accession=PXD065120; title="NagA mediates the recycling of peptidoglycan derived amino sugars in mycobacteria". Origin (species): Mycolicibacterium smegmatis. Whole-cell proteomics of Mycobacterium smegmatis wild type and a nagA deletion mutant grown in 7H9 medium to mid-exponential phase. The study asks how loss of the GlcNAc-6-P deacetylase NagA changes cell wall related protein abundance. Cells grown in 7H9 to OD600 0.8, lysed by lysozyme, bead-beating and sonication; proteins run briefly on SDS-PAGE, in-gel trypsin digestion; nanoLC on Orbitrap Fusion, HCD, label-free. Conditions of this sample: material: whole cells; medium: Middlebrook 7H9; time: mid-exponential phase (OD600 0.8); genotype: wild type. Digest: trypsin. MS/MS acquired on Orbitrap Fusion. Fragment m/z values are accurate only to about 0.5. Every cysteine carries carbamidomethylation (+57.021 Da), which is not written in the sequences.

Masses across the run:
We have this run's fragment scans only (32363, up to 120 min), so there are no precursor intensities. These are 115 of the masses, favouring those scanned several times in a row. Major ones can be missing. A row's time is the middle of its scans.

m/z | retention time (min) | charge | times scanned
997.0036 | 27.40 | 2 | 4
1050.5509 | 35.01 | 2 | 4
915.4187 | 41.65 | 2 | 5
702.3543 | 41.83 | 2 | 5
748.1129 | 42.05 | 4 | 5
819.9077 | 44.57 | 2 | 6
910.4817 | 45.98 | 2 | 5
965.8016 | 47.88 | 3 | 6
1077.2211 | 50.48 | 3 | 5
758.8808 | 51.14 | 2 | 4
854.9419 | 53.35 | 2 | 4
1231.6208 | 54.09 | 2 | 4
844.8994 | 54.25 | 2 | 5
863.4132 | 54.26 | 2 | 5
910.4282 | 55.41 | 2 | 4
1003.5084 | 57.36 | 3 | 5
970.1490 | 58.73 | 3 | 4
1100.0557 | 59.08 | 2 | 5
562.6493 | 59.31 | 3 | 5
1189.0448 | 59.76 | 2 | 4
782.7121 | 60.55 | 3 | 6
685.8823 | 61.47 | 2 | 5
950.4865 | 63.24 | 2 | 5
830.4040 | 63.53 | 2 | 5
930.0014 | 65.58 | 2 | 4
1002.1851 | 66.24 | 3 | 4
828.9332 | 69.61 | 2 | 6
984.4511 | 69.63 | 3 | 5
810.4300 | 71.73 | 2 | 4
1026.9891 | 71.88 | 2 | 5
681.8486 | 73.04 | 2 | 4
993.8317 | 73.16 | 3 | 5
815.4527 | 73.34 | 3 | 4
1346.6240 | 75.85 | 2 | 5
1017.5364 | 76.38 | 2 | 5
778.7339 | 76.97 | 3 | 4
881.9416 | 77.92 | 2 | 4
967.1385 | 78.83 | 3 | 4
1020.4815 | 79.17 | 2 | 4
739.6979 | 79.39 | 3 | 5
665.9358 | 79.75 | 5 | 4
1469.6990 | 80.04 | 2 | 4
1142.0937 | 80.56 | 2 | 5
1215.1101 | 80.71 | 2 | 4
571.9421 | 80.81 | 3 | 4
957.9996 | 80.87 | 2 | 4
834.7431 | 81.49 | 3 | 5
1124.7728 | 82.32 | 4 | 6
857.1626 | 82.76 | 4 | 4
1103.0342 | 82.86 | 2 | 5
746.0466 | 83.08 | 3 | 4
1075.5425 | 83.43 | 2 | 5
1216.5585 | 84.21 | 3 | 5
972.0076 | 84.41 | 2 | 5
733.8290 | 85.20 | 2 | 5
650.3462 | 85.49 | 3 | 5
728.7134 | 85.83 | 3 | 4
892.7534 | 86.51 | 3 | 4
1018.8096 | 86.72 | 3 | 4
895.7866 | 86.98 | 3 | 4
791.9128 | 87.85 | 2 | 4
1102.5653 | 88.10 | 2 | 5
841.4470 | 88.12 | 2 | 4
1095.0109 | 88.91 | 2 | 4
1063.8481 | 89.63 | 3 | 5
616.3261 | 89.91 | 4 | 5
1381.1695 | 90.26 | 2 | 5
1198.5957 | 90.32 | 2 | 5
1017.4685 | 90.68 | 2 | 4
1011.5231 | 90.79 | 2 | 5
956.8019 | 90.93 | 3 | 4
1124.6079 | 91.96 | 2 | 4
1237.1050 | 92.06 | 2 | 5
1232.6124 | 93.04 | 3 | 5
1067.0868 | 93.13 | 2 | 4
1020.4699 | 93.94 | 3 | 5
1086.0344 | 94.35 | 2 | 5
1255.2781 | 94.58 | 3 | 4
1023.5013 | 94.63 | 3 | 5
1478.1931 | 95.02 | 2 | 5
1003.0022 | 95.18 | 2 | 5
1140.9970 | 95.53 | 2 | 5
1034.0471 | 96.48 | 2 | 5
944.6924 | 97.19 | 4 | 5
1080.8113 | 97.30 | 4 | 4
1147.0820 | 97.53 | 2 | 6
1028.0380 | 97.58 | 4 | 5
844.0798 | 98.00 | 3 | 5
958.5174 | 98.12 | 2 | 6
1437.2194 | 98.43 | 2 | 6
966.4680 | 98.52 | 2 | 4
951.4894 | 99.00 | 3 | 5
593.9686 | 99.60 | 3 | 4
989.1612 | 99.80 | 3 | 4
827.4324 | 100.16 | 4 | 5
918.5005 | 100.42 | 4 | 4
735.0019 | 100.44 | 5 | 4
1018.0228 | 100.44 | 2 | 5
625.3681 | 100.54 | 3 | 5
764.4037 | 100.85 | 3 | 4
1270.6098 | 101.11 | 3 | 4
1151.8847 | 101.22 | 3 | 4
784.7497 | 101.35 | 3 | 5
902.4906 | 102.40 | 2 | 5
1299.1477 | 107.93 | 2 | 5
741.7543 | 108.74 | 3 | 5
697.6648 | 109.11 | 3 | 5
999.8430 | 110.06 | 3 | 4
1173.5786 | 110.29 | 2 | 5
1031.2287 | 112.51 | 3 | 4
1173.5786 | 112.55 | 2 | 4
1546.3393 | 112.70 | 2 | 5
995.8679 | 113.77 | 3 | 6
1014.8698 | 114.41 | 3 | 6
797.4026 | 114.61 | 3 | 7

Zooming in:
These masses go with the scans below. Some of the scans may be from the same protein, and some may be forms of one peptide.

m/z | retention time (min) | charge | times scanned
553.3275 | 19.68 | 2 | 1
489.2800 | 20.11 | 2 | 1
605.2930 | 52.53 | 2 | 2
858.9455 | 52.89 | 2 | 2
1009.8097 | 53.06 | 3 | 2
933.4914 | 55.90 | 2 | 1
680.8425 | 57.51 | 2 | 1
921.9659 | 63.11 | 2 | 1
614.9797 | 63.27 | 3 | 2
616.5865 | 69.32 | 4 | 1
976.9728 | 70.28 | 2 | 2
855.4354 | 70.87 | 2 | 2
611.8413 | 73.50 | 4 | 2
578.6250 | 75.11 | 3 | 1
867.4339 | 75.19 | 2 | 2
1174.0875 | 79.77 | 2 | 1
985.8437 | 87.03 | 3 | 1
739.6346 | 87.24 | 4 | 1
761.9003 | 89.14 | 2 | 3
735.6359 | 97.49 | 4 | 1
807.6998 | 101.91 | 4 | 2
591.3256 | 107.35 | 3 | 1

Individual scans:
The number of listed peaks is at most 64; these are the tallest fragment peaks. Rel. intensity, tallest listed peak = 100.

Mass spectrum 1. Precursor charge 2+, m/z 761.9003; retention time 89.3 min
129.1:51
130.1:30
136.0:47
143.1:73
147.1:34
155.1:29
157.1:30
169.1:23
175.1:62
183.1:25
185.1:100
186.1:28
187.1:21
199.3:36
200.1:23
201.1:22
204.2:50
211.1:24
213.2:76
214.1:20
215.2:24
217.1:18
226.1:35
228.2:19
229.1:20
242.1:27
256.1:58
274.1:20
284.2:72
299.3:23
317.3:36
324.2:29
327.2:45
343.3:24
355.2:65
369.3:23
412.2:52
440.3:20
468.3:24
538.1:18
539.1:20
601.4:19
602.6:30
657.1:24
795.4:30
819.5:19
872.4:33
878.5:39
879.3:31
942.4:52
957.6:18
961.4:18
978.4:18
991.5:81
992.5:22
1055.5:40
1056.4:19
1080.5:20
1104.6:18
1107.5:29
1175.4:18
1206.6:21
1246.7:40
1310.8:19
Peak identities: y(1) 175.1, y(4) 538.1, y(6) 795.4, y(7) 942.4, y(8) 1055.5, b(2) 213.2, b(3) 284.2, b(4) 355.2, b(5) 468.3, y(1)-18 157.1, a(2) 185.1, a(3) 256.1, a(5) 440.3, a(9) 957.6, y(8) isotope 1056.4
Call: VLAAILFEQTM[Oxidation]DR (high, 99%)

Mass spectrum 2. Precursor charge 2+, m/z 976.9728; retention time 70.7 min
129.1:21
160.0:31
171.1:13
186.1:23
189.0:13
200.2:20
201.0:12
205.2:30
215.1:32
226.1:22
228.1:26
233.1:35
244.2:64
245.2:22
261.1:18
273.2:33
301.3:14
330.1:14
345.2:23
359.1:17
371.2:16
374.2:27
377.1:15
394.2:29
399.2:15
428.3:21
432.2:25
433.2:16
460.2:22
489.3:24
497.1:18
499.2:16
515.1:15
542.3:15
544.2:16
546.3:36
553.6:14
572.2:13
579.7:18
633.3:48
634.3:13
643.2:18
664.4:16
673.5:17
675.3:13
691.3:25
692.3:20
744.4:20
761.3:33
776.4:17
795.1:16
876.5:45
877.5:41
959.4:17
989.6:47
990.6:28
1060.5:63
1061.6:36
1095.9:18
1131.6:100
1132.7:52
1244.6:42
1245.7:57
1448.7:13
Peak identities: y(2) 244.2, y(3) 345.2, y(4) 432.2, y(5) 489.3, y(6) 546.3, y(7) 633.3, y(8) 761.3, y(9) 876.5, y(10) 989.6, y(11) 1060.5, y(12) 1131.6, y(13) 1244.6, y(15) 1448.7, b(2) 233.1, b(4) 377.1, y(1)-18 129.1, y(2)-18 226.1, y(8)-17 744.4, b(2)-18 215.1, b(4)-18 359.1, b(6)-18 544.2, b(7)-18 691.3, a(2) 205.2, y(7) isotope 634.3, y(10) isotope 990.6, y(11) isotope 1061.6, y(12) isotope 1132.7
Call: MTSGQGFIAALDQSGGSTPK (high, 99%)

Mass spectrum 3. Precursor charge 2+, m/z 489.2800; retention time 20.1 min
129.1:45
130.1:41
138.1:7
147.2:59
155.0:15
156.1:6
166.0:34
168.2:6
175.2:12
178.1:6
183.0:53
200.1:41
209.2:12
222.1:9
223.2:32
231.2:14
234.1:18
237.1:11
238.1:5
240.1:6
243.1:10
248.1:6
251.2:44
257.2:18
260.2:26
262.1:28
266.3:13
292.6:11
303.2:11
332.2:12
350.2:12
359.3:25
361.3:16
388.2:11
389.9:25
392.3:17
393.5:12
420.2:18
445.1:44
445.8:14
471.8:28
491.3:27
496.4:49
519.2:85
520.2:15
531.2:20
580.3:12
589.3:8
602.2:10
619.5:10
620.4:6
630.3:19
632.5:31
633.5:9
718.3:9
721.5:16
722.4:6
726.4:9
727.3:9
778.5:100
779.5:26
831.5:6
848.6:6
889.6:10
Peak identities: y(1) 147.2, y(2) 260.2, y(3) 359.3, y(4) 496.4, y(6) 721.5, y(6)^2 361.3, y(7) 778.5, y(7)^2 389.9, b(2) 200.1, b(3) 257.2, b(7) 718.3, b(8) 831.5, y(1)-18 129.1, b(3)-17 240.1, b(6)-17 602.2, y(6) isotope 722.4, y(7) isotope 779.5
Call: AQGPQHVIK (high, 99%)

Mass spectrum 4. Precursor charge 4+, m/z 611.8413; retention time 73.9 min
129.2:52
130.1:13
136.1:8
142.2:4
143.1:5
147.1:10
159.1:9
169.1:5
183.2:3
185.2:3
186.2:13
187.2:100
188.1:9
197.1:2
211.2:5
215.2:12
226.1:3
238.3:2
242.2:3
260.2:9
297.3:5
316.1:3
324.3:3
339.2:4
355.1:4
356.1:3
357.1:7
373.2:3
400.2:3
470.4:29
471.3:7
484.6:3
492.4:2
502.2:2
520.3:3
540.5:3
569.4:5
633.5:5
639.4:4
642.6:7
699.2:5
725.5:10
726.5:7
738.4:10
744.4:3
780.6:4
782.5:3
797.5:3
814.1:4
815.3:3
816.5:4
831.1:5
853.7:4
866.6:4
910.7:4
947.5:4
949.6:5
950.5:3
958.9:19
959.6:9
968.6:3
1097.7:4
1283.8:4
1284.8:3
Peak identities: y(1) 147.1, y(2) 260.2, y(4) 470.4, y(5) 569.4, y(7) 725.5, y(8) 853.7, y(9) 968.6, y(10) 1097.7, y(11) 1283.8, y(11)^2 642.6, y(13)^2 780.6, y(14)^2 831.1, y(15)^2 866.6, y(17)^2 958.9, b(2) 215.2, y(1)-18 129.2, y(2)-18 242.2, b(2)-18 197.1, a(3) 316.1, a(2) or y(3)^2 187.2, imm Y 136.1, imm W 159.1, y(4) isotope 471.3, y(11) isotope 1284.8
Call: TIEGKPSATYLWEDKGVVPLLK (high, 99%)

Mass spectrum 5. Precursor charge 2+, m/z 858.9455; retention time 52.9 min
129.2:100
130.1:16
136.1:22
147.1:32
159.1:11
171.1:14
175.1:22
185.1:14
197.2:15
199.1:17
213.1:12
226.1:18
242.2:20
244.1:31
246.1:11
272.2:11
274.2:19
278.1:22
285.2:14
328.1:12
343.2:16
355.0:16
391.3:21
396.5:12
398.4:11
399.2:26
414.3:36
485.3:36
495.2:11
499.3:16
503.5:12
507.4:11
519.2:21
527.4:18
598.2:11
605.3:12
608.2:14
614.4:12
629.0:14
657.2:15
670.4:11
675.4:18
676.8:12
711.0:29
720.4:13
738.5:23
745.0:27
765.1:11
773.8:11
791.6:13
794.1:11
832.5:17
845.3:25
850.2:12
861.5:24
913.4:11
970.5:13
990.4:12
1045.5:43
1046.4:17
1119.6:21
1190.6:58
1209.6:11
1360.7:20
Peak identities: y(1) 147.1, y(2) 278.1, y(3) 391.3, y(4) 519.2, y(6) 675.4, y(8) 861.5, y(9) 990.4, y(10) 1119.6, y(11) 1190.6, y(13) 1360.7, y(14)^2 745.0, b(4) 414.3, b(5) 527.4, b(14)^2 720.4, y(1)-18 129.2, a(5) 499.3, precursor-18^2 850.2
Call: IDKGLAEEADGVQLMK (high, 99%)

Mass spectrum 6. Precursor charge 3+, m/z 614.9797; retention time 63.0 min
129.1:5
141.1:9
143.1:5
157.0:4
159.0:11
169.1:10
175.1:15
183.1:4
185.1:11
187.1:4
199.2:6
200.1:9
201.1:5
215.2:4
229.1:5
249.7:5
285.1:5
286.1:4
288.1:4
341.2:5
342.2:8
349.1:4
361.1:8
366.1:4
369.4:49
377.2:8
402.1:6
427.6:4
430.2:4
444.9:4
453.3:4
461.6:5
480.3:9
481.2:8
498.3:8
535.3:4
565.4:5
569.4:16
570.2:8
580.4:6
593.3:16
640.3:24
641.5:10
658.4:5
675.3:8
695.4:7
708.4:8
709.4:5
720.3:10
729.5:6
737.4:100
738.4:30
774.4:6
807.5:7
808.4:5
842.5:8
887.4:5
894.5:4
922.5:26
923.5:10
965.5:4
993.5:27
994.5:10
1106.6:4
Peak identities: y(1) 175.1, y(2) 361.1, y(3) 498.3, y(3)^2 249.7, y(4) 569.4, y(5) 640.3, y(6) 737.4, y(6)^2 369.4, b(4) 480.3, b(5) 593.3, b(6) 708.4, b(7) 807.5, b(8) 922.5, b(9) 993.5, b(10) 1106.6, y(6)-17 720.3, a(2) 200.1, a(5) 565.4, imm W 159.0, y(5) isotope 641.5, y(6) isotope 738.4, b(8) isotope 923.5, b(9) isotope 994.5
Call: NLDHIDVDAIPAAHWR (high, 99%)

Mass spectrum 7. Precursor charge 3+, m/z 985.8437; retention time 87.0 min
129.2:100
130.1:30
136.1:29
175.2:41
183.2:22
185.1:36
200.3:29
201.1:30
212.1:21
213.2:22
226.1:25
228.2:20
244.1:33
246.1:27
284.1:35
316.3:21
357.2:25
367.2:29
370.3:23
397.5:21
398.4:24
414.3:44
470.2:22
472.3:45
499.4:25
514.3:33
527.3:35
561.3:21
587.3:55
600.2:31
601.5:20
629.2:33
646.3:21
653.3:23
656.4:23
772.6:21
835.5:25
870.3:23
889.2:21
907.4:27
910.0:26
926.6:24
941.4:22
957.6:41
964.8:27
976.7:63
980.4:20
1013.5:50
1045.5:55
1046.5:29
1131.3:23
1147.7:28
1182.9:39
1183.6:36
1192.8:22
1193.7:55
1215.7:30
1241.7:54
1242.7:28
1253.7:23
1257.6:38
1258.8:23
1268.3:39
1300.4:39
Peak identities: y(1) 175.2, y(2) 246.1, y(4) 472.3, y(5) 587.3, y(9) 1013.5, y(11) 1257.6, y(17)^2 957.6, y(24)^2 1300.4, y(25)^3 910.0, b(3) 357.2, b(4) 414.3, b(5) 527.3, y(2)-18 228.2, a(2) 201.1, a(5) 499.4, y(11) isotope 1258.8
Call: IDKGLAEEADGVQLMKPM[Oxidation]PTLDDLLAR (medium, 65%) / IDKGLAEEADGVQLM[Oxidation]KPMPTLDDLLAR (very low, 25%)
The doubt is over which residue is modified.

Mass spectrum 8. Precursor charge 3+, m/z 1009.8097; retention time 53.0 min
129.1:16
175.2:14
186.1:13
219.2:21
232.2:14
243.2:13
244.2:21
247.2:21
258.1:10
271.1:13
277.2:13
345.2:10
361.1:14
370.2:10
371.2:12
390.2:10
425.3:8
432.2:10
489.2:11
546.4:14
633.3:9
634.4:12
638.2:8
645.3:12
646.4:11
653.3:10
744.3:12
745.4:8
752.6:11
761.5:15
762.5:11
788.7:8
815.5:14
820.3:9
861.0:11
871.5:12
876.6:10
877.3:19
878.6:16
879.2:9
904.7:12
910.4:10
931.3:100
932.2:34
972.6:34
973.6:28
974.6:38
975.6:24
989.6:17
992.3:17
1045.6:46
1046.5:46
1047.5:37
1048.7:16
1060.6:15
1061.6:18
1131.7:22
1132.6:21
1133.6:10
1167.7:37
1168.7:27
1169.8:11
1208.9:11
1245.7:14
Relative to scan 2, the neutral mass is about 1074.48 Da heavier. The peaks in common include scan 2's y(4), y(6), y(7), y(8), y(9), y(10), y(11) and y(12).
Peak identities: y(2) 244.2, y(3) 345.2, y(4) 432.2, y(6) 546.4, y(7) 633.3, y(8) 761.5, y(9) 876.6, y(10) 989.6, y(11) 1060.6, y(12) 1131.7, y(18)^2 861.0, b(2) 247.2, b(3) 361.1, b(8) 931.3, y(10)-17 972.6, a(2) 219.2, b(4) or y(5) 489.2, b(8) isotope 932.2
Call: M[Oxidation]VNQQQADKM[Oxidation]TSGQGFIAALDQSGGSTPK (high, 99%)

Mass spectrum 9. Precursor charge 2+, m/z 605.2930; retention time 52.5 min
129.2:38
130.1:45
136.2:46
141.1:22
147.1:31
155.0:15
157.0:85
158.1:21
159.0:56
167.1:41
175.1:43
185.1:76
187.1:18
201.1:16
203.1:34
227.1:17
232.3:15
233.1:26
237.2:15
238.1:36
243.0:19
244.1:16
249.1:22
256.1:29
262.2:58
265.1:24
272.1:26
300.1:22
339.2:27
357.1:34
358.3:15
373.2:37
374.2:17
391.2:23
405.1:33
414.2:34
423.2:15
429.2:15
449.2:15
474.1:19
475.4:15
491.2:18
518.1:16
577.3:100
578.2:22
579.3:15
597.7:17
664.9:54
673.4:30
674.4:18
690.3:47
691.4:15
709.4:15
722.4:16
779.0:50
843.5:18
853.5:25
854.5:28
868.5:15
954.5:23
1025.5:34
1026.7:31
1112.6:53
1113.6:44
Peak identities: y(1) 147.1, y(2) 262.2, y(3) 391.2, y(4) 577.3, y(5) 690.3, y(6) 853.5, y(7) 954.5, y(8) 1025.5, y(9) 1112.6, b(2) 185.1, b(3) 256.1, b(4) 357.1, y(1)-18 129.2, y(5)-17 673.4, b(2)-18 167.1, b(3)-18 238.1, b(4)-18 339.2, a(2) 157.0, imm Y 136.2, imm W 159.0, y(4) isotope 578.2, y(5) isotope 691.4, y(9) isotope 1113.6
Call: PSATYLWEDK (high, 99%)

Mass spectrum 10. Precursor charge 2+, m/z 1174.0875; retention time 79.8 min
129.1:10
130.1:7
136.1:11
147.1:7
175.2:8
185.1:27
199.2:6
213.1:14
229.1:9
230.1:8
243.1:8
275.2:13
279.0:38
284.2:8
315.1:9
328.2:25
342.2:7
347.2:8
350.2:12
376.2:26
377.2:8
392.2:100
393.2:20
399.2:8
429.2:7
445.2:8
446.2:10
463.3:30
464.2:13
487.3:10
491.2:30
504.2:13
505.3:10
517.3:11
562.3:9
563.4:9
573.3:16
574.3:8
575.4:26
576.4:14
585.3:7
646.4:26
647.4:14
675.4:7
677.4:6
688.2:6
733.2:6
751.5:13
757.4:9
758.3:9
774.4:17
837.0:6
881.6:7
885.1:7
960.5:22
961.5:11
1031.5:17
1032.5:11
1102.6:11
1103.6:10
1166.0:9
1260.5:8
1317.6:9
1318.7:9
Peak identities: y(1) 147.1, y(3) 275.2, y(4) 376.2, y(5) 504.2, y(6) 575.4, y(7) 646.4, y(8) 774.4, y(9) 960.5, y(10) 1031.5, y(11) 1102.6, y(13) 1260.5, y(14) 1317.6, y(16)^2 751.5, y(19)^2 837.0, b(2) 279.0, b(3) 392.2, b(4) 491.2, b(6) 675.4, y(1)-18 129.1, y(5)-17 487.3, y(8)-17 757.4, a(4) 463.3, y(4) isotope 377.2, b(3) isotope 393.2, y(9) isotope 961.5, y(10) isotope 1032.5, y(14) isotope 1318.7
Call: YDLVIAGGGPSGSAAAWQAAQTGAK (high, 99%)

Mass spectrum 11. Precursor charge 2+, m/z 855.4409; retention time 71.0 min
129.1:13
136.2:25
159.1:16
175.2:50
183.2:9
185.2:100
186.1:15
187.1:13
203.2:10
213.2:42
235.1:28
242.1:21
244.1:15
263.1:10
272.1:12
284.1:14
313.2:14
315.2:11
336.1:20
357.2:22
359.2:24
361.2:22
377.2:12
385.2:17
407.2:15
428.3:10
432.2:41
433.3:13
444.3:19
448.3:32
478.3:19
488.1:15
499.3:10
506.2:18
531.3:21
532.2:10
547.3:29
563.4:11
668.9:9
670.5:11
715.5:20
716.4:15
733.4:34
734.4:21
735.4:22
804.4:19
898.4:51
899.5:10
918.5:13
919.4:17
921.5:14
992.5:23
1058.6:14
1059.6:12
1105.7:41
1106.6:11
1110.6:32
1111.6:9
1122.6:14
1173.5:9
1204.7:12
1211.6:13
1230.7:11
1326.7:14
Peak identities: y(3) 357.2, y(4) 444.3, y(7) 735.4, y(9) 921.5, y(10) 992.5, y(11) 1105.7, y(12) 1204.7, b(2) 263.1, b(5) 506.2, y(1)-18 129.1, y(2)-18 242.1, b(5)-18 488.1, a(2) 235.1, a(4) 407.2, a(5) 478.3, imm Y 136.2, y(11) isotope 1106.6
Call: VYGDAVIAADGAYSPIK (high, 99%)

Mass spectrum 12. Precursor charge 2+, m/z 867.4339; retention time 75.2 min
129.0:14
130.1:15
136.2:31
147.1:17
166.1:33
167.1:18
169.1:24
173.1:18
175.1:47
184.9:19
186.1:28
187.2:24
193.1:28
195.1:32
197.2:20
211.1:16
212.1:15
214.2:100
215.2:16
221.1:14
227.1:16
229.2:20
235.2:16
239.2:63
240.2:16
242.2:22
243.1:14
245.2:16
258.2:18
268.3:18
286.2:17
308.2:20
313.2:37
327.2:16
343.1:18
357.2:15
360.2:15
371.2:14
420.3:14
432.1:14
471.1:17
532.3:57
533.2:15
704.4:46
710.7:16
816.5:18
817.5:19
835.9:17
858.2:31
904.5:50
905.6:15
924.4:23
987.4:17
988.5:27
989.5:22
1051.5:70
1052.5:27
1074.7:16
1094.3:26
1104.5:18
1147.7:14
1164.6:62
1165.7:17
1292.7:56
Peak identities: y(1) 175.1, y(4) 532.3, y(6) 704.4, y(7) 817.5, y(8) 904.5, y(9) 1051.5, y(10) 1164.6, y(12) 1292.7, b(2) 214.2, b(3) 313.2, y(10)-17 1147.7, b(2)-17 197.2, a(2) 186.1, precursor-18^2 858.2, imm Y 136.2, y(4) isotope 533.2, y(8) isotope 905.6, y(9) isotope 1052.5, y(10) isotope 1165.7
Call: VNVEGALFSLGDGHYR (high, 99%)

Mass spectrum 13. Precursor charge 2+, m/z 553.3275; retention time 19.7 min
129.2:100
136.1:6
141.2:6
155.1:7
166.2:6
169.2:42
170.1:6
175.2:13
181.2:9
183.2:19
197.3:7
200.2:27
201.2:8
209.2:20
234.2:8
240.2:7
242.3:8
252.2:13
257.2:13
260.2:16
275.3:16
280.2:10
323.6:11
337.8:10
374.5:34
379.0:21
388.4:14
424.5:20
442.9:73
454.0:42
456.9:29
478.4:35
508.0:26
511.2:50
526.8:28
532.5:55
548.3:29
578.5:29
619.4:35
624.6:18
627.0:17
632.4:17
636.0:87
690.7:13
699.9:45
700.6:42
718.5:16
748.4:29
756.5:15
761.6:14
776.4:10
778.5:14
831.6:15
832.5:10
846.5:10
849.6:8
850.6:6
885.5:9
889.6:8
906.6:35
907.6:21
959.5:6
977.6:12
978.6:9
Against scan 3, this peptide measures about 128.10 Da heavier. The peaks in common include scan 3's b(2), b(3), b(7) and b(8). Moved by the same mass: scan 3's y(1) to 275.3 (y(2) here), y(2) to 388.4 (y(3) here), y(4) to 624.6 (y(5) here), y(6) to 849.6 (y(7) here), y(7) to 906.6 (y(8) here).
Peak identities: y(2) 275.3, y(3) 388.4, y(5) 624.6, y(7) 849.6, y(8) 906.6, y(8)^2 454.0, b(2) 200.2, b(3) 257.2, b(6) 619.4, b(7) 718.5, b(8) 831.6, b(9) 959.5, y(1)-18 129.2, y(8)-17 889.6, b(2)-17 183.2, b(3)-17 240.2, b(8) isotope 832.5, y(8) isotope 907.6
Call: AQGPQHVIKK (high, 99%)

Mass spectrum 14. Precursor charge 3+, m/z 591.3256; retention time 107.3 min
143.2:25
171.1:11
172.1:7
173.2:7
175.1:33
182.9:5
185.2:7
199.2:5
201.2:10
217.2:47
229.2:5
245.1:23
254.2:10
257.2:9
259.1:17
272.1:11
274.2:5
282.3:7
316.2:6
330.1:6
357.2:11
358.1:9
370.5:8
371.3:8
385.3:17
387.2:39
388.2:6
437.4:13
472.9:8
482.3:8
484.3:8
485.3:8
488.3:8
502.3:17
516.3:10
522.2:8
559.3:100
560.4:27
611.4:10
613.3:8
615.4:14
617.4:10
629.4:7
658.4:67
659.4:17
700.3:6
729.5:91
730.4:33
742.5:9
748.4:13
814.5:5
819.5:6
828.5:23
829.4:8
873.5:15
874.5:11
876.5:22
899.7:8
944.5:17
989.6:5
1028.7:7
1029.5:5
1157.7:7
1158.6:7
Peak identities: y(1) 175.1, y(2) 274.2, y(3) 387.2, y(4) 502.3, y(5) 559.3, y(6) 658.4, y(7) 729.5, y(8) 828.5, y(9) 899.7, y(10) 1028.7, y(11) 1157.7, b(2) 245.1, b(3) 316.2, b(5) 516.3, b(6) 615.4, b(8) 873.5, b(8)^2 437.4, b(9) 944.5, b(9)^2 472.9, b(10)^2 522.2, y(2)-17 257.2, y(4)-18 484.3, b(4)-18 385.3, a(2) 217.2, a(5) 488.3, y(3) isotope 388.2, y(5) isotope 560.4, y(6) isotope 659.4, y(7) isotope 730.4, y(8) isotope 829.4, b(8) isotope 874.5, y(10) isotope 1029.5
Call: MLASLVEEAVAVGDLVR (high, 99%)

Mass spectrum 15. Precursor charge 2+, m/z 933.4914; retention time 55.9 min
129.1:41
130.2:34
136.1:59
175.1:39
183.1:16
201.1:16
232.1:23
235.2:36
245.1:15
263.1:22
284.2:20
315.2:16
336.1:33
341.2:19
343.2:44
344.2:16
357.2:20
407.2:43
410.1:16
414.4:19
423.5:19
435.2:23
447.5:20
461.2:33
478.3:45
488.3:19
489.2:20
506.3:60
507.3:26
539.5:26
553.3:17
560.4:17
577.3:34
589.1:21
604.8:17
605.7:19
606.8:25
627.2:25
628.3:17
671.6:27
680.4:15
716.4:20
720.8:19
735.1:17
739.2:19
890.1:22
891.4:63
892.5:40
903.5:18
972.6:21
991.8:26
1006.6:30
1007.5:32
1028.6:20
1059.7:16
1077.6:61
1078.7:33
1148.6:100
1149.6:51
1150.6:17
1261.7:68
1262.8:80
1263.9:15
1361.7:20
Compared with scan 11, the neutral mass is about 156.10 Da heavier. The peaks in common include that scan's b(2) and b(5). Shifted by that mass: that scan's y(7) to 891.4 (y(8) here), y(9) to 1077.6 (y(10) here), y(10) to 1148.6 (y(11) here), y(11) to 1261.7 (y(12) here).
Peak identities: y(1) 175.1, y(8) 891.4, y(9) 1006.6, y(10) 1077.6, y(10)^2 539.5, y(11) 1148.6, y(12) 1261.7, y(14)^2 716.4, b(2) 263.1, b(4) 435.2, b(5) 506.3, y(10)-18 1059.7, b(2)-18 245.1, b(5)-18 488.3, b(5)-17 489.2, a(2) 235.2, a(5) 478.3, a(6) 577.3, imm Y 136.1, b(5) isotope 507.3, y(8) isotope 892.5, y(10) isotope 1078.7, y(11) isotope 1149.6
Call: VYGDAVIAADGAYSPIKR (high, 99%)

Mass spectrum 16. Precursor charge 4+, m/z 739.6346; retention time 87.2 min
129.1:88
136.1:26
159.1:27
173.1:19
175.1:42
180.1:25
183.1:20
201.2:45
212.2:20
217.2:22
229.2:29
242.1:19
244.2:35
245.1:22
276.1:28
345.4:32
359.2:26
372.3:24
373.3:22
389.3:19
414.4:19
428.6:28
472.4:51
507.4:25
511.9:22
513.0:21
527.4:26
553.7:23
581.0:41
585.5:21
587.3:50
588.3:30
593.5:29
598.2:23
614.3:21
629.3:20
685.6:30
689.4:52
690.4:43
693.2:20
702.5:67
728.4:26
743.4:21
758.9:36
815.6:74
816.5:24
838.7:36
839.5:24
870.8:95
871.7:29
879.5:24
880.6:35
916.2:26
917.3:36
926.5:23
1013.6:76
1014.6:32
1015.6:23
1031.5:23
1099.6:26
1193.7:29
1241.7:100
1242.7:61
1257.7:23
Peak identities: y(1) 175.1, y(3) 359.2, y(3)^2 180.1, y(4) 472.4, y(5) 587.3, y(6) 702.5, y(9) 1013.6, y(9)^2 507.4, y(11) 1257.7, y(13)^2 758.9, y(15)^2 879.5, b(2) 229.2, b(5) 527.4, b(11) 1099.6, a(2) 201.2, y(7) or y(14)^2 815.6, y(9) isotope 1014.6
Call: IDKGLAEEADGVQLMKPM[Oxidation]PTLDDLLAR (fairly high, 85%) / IDKGLAEEADGVQLM[Oxidation]KPMPTLDDLLAR (very low, 15%)
The doubt is over which residue is modified.

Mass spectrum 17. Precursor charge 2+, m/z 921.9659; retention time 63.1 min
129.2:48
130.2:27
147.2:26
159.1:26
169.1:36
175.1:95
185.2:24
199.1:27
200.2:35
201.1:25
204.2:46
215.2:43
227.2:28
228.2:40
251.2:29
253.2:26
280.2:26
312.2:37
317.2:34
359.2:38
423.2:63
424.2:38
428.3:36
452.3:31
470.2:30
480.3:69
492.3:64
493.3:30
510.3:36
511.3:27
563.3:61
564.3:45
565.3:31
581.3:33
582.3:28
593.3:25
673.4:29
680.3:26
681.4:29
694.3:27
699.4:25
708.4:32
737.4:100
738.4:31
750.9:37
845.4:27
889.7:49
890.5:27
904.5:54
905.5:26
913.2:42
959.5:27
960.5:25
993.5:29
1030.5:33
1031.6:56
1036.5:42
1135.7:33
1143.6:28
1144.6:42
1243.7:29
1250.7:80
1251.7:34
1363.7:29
The same neutral mass as scan 6, in a different charge state and at about the same time. Recurring here: scan 6's b(4), b(5), b(6), b(9), y(1) and y(6).
Peak identities: y(1) 175.1, y(6) 737.4, y(9) 1036.5, y(10) 1135.7, y(11) 1250.7, y(12) 1363.7, y(13)^2 750.9, b(2) 228.2, b(4) 480.3, b(5) 593.3, b(6) 708.4, b(9) 993.5, a(2) 200.2, a(6) 680.3, b(13)^2 or y(12)-18^2 673.4, precursor-18^2 913.2, imm W 159.1, y(6) isotope 738.4, y(11) isotope 1251.7
Call: NLDHIDVDAIPAAHWR (high, 98%)

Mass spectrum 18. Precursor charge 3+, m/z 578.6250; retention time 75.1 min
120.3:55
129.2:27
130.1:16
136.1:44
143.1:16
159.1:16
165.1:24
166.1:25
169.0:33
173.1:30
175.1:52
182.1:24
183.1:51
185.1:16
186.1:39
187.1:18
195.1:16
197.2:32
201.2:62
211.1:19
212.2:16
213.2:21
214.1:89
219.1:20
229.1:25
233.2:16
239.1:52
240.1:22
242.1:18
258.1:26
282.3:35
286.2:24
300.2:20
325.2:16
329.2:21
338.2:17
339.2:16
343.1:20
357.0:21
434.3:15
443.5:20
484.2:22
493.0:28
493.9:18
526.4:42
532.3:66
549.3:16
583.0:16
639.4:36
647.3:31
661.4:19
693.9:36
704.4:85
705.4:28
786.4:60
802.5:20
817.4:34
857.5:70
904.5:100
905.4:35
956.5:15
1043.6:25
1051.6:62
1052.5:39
Same neutral mass as scan 12, at another charge and at about the same time. Shared peaks include that scan's b(2), y(1), y(4), y(6), y(7), y(8) and y(9).
Peak identities: y(1) 175.1, y(2) 338.2, y(4) 532.3, y(5) 647.3, y(6) 704.4, y(7) 817.4, y(8) 904.5, y(9) 1051.6, y(9)^2 526.4, y(10)^2 583.0, b(2) 214.1, b(2)-17 197.2, a(2) 186.1, imm F 120.3, imm Y 136.1, y(6) isotope 705.4, y(8) isotope 905.4, y(9) isotope 1052.5
Call: VNVEGALFSLGDGHYR (high, 99%)

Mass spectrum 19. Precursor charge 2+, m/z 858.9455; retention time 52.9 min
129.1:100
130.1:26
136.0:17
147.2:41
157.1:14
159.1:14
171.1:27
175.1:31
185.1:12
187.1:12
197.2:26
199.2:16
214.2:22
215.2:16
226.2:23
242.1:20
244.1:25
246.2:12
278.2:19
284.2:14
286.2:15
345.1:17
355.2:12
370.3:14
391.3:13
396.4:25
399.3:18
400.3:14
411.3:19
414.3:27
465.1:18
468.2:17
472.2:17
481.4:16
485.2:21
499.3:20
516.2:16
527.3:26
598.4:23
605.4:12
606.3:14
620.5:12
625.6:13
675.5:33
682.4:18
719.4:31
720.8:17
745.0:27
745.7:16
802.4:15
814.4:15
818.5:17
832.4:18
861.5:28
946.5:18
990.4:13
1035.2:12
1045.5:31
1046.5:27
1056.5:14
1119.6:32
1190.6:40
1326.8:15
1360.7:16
The same precursor as scan 5 and at about the same time. The peaks in common include scan 5's y(3), y(6), y(8), y(9), y(10), y(11), y(13) and y(14)^2.
Peak identities: y(1) 147.2, y(2) 278.2, y(3) 391.3, y(6) 675.5, y(8) 861.5, y(9) 990.4, y(10) 1119.6, y(11) 1190.6, y(13) 1360.7, y(14)^2 745.0, y(15)^2 802.4, b(4) 414.3, b(5) 527.3, b(6) 598.4, b(13) 1326.8, y(1)-18 129.1, b(4)-18 396.4, a(5) 499.3
Call: IDKGLAEEADGVQLMK (high, 99%)

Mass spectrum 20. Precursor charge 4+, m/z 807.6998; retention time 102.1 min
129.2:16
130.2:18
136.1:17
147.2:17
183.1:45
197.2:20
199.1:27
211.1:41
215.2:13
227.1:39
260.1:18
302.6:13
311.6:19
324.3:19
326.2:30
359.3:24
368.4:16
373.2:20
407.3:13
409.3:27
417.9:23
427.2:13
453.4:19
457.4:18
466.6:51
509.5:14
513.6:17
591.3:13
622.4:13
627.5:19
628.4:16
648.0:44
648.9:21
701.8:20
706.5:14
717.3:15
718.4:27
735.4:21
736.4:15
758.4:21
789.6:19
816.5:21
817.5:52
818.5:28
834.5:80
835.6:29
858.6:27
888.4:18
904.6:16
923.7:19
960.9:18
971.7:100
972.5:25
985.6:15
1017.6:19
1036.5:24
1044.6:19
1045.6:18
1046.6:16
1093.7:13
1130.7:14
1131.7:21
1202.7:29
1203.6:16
Peak identities: y(1) 147.2, y(2) 260.1, y(3) 373.2, y(7) 817.5, y(8) 888.4, y(10) 1131.7, y(11) 1202.7, y(14)^2 758.4, y(16)^2 858.6, y(18)^2 971.7, y(18)^3 648.0, b(6) 622.4, b(6)^2 311.6, b(7) 735.4, b(7)^2 368.4, b(8) 834.5, b(8)^2 417.9, b(9)^2 466.6, b(10) 1044.6, y(1)-18 129.2, b(2)-17 211.1, b(8)-18 816.5, b(17)-18^2 904.6, y(7) isotope 818.5, b(8) isotope 835.6, y(11) isotope 1203.6
Call: QVLSHGLVPIIEPEVTISIADKAEAEDLLK (high, 99%)

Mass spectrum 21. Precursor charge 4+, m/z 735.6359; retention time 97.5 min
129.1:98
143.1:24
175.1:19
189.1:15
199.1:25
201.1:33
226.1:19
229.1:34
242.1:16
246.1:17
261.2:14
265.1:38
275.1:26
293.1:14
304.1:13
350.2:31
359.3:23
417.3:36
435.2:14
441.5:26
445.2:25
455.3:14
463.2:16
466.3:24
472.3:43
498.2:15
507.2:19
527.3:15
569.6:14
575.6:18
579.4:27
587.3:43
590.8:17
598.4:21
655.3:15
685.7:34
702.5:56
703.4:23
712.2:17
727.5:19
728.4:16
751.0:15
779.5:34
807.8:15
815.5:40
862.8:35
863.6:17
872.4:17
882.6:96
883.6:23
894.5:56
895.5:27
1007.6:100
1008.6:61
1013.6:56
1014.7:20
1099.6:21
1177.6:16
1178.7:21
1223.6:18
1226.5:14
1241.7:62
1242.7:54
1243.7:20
Relative to scan 16, this peptide measures about 15.99 Da lighter. Recurring here: that scan's b(5), b(11), y(1), y(3), y(4), y(5), y(6) and y(9). Moved by the same mass, divided by the ion's charge: that scan's y(11) to 1241.7, y(13)^2 to 751.0.
Peak identities: y(1) 175.1, y(2) 246.1, y(3) 359.3, y(4) 472.3, y(5) 587.3, y(6) 702.5, y(7) 815.5, y(9) 1013.6, y(11) 1241.7, y(12)^2 685.7, y(13)^2 751.0, y(14)^2 807.8, b(2) 229.1, b(5) 527.3, b(6) 598.4, b(7) 727.5, b(11) 1099.6, y(4)-17 455.3, y(11)-18 1223.6, a(2) 201.1, y(6) isotope 703.4, y(9) isotope 1014.7, y(11) isotope 1242.7
Call: IDKGLAEEADGVQLMKPMPTLDDLLAR (high, 99%)

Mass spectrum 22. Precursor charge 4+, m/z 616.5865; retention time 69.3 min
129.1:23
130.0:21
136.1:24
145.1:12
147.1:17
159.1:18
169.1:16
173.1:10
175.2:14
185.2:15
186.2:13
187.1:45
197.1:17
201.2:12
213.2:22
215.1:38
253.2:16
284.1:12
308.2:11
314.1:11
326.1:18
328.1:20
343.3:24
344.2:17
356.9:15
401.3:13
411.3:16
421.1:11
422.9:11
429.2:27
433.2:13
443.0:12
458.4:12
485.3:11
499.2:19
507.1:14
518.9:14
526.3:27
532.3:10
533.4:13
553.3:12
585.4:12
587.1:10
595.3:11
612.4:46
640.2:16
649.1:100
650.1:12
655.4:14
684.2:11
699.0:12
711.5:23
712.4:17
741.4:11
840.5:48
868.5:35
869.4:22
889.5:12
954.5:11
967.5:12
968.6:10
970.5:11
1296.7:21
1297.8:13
Peak identities: y(1) 147.1, y(3) 343.3, y(6) 585.4, y(8) 868.5, y(9)^2 485.3, y(12) 1296.7, y(12)^2 649.1, y(12)^3 433.2, b(3) 314.1, b(7) 711.5, b(8) 840.5, y(1)-18 129.1, b(2)-17 169.1, imm W 159.1, y(8) isotope 869.4, y(12) isotope 1297.8
Call: KGQANLVEITLPDDTPWGGKPVK (high, 99%)

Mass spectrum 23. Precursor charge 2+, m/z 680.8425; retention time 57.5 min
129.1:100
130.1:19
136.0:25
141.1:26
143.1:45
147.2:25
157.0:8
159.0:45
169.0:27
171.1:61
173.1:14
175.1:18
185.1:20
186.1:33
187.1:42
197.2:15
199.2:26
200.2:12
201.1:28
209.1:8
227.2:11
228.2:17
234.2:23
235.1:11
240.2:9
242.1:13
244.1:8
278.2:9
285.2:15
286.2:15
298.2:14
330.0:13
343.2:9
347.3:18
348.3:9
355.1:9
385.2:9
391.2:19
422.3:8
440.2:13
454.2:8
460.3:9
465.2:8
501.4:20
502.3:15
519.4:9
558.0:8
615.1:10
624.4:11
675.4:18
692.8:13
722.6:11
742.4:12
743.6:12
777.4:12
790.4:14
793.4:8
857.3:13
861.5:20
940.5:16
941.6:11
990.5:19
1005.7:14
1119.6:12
Compared with scan 5, the neutral mass is about 356.21 Da lighter. Recurring here: scan 5's y(1), y(2), y(3), y(4), y(6), y(8), y(9) and y(10). Moved by the same mass: that scan's b(5) to 171.1 (b(2) here).
Peak identities: y(1) 147.2, y(2) 278.2, y(3) 391.2, y(4) 519.4, y(6) 675.4, y(7) 790.4, y(8) 861.5, y(9) 990.5, y(10) 1119.6, b(2) 171.1, b(3) 242.1, y(1)-18 129.1, y(4)-18 501.4, a(2) 143.1, a(4) 343.2
Call: GLAEEADGVQLMK (high, 99%)

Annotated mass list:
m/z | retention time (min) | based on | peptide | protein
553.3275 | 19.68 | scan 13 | AQGPQHVIKK | Geranylgeranyl reductase (I7G7T9)
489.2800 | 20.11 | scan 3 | AQGPQHVIK | Geranylgeranyl reductase (I7G7T9)
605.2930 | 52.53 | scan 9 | PSATYLWEDK | Fructose-bisphosphate aldolase class 1 (A0QY23)
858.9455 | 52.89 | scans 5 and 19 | IDKGLAEEADGVQLMK | Fructose-bisphosphate aldolase class 1 (A0QY23)
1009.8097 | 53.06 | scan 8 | M[Oxidation]VNQQQADKM[Oxidation]TSGQGFIAALDQSGGSTPK | Fructose-bisphosphate aldolase class 1 (A0QY23)
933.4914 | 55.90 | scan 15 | VYGDAVIAADGAYSPIKR | Geranylgeranyl reductase (I7G7T9)
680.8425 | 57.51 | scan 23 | GLAEEADGVQLMK | Fructose-bisphosphate aldolase class 1 (A0QY23)
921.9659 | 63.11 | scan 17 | NLDHIDVDAIPAAHWR | Trk system potassium uptake protein TrkA (A0QW13)
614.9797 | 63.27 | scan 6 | NLDHIDVDAIPAAHWR | Trk system potassium uptake protein TrkA (A0QW13)
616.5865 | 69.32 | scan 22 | KGQANLVEITLPDDTPWGGKPVK | Trk system potassium uptake protein TrkA (A0QW13)
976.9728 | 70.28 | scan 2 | MTSGQGFIAALDQSGGSTPK | Fructose-bisphosphate aldolase class 1 (A0QY23)
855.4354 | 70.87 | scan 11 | VYGDAVIAADGAYSPIK | Geranylgeranyl reductase (I7G7T9)
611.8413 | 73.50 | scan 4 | TIEGKPSATYLWEDKGVVPLLK | Fructose-bisphosphate aldolase class 1 (A0QY23)
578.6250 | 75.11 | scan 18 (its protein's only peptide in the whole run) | VNVEGALFSLGDGHYR | Amidase (A0R0G8) (rests on one peptide)
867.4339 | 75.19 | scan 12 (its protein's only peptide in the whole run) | VNVEGALFSLGDGHYR | Amidase (A0R0G8) (rests on one peptide)
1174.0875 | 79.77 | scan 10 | YDLVIAGGGPSGSAAAWQAAQTGAK | Geranylgeranyl reductase (I7G7T9)
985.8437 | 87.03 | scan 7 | IDKGLAEEADGVQLMKPM[Oxidation]PTLDDLLAR (site uncertain) | Fructose-bisphosphate aldolase class 1 (A0QY23)
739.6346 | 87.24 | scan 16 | IDKGLAEEADGVQLMKPM[Oxidation]PTLDDLLAR (site uncertain) | Fructose-bisphosphate aldolase class 1 (A0QY23)
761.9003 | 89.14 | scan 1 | VLAAILFEQTM[Oxidation]DR | Fructose-bisphosphate aldolase class 1 (A0QY23)
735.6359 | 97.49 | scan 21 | IDKGLAEEADGVQLMKPMPTLDDLLAR | Fructose-bisphosphate aldolase class 1 (A0QY23)
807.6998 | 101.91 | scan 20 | QVLSHGLVPIIEPEVTISIADKAEAEDLLK | Fructose-bisphosphate aldolase class 1 (A0QY23)
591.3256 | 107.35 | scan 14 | MLASLVEEAVAVGDLVR | Trk system potassium uptake protein TrkA (A0QW13)

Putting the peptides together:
- Scans 1, 2, 4, 5, 7, 8, 9, 16, 19, 20, 21 and 23: 9 peptides of Fructose-bisphosphate aldolase class 1 (MSMEG_3507, A0QY23). These scans cover residues 1-29, 69-130 and 166-195 of its 297 residues.
- Scans 3, 10, 11, 13 and 15: 5 peptides of Geranylgeranyl reductase (MSMEI_0998, I7G7T9). These scans cover residues 5-29, 147-164 and 386-395 of its 395 residues.
- Scans 6, 14, 17 and 22: 3 peptides of Trk system potassium uptake protein TrkA (MSMEG_2769, A0QW13). These scans cover residues 32-47, 122-138 and 144-166 of its 222 residues.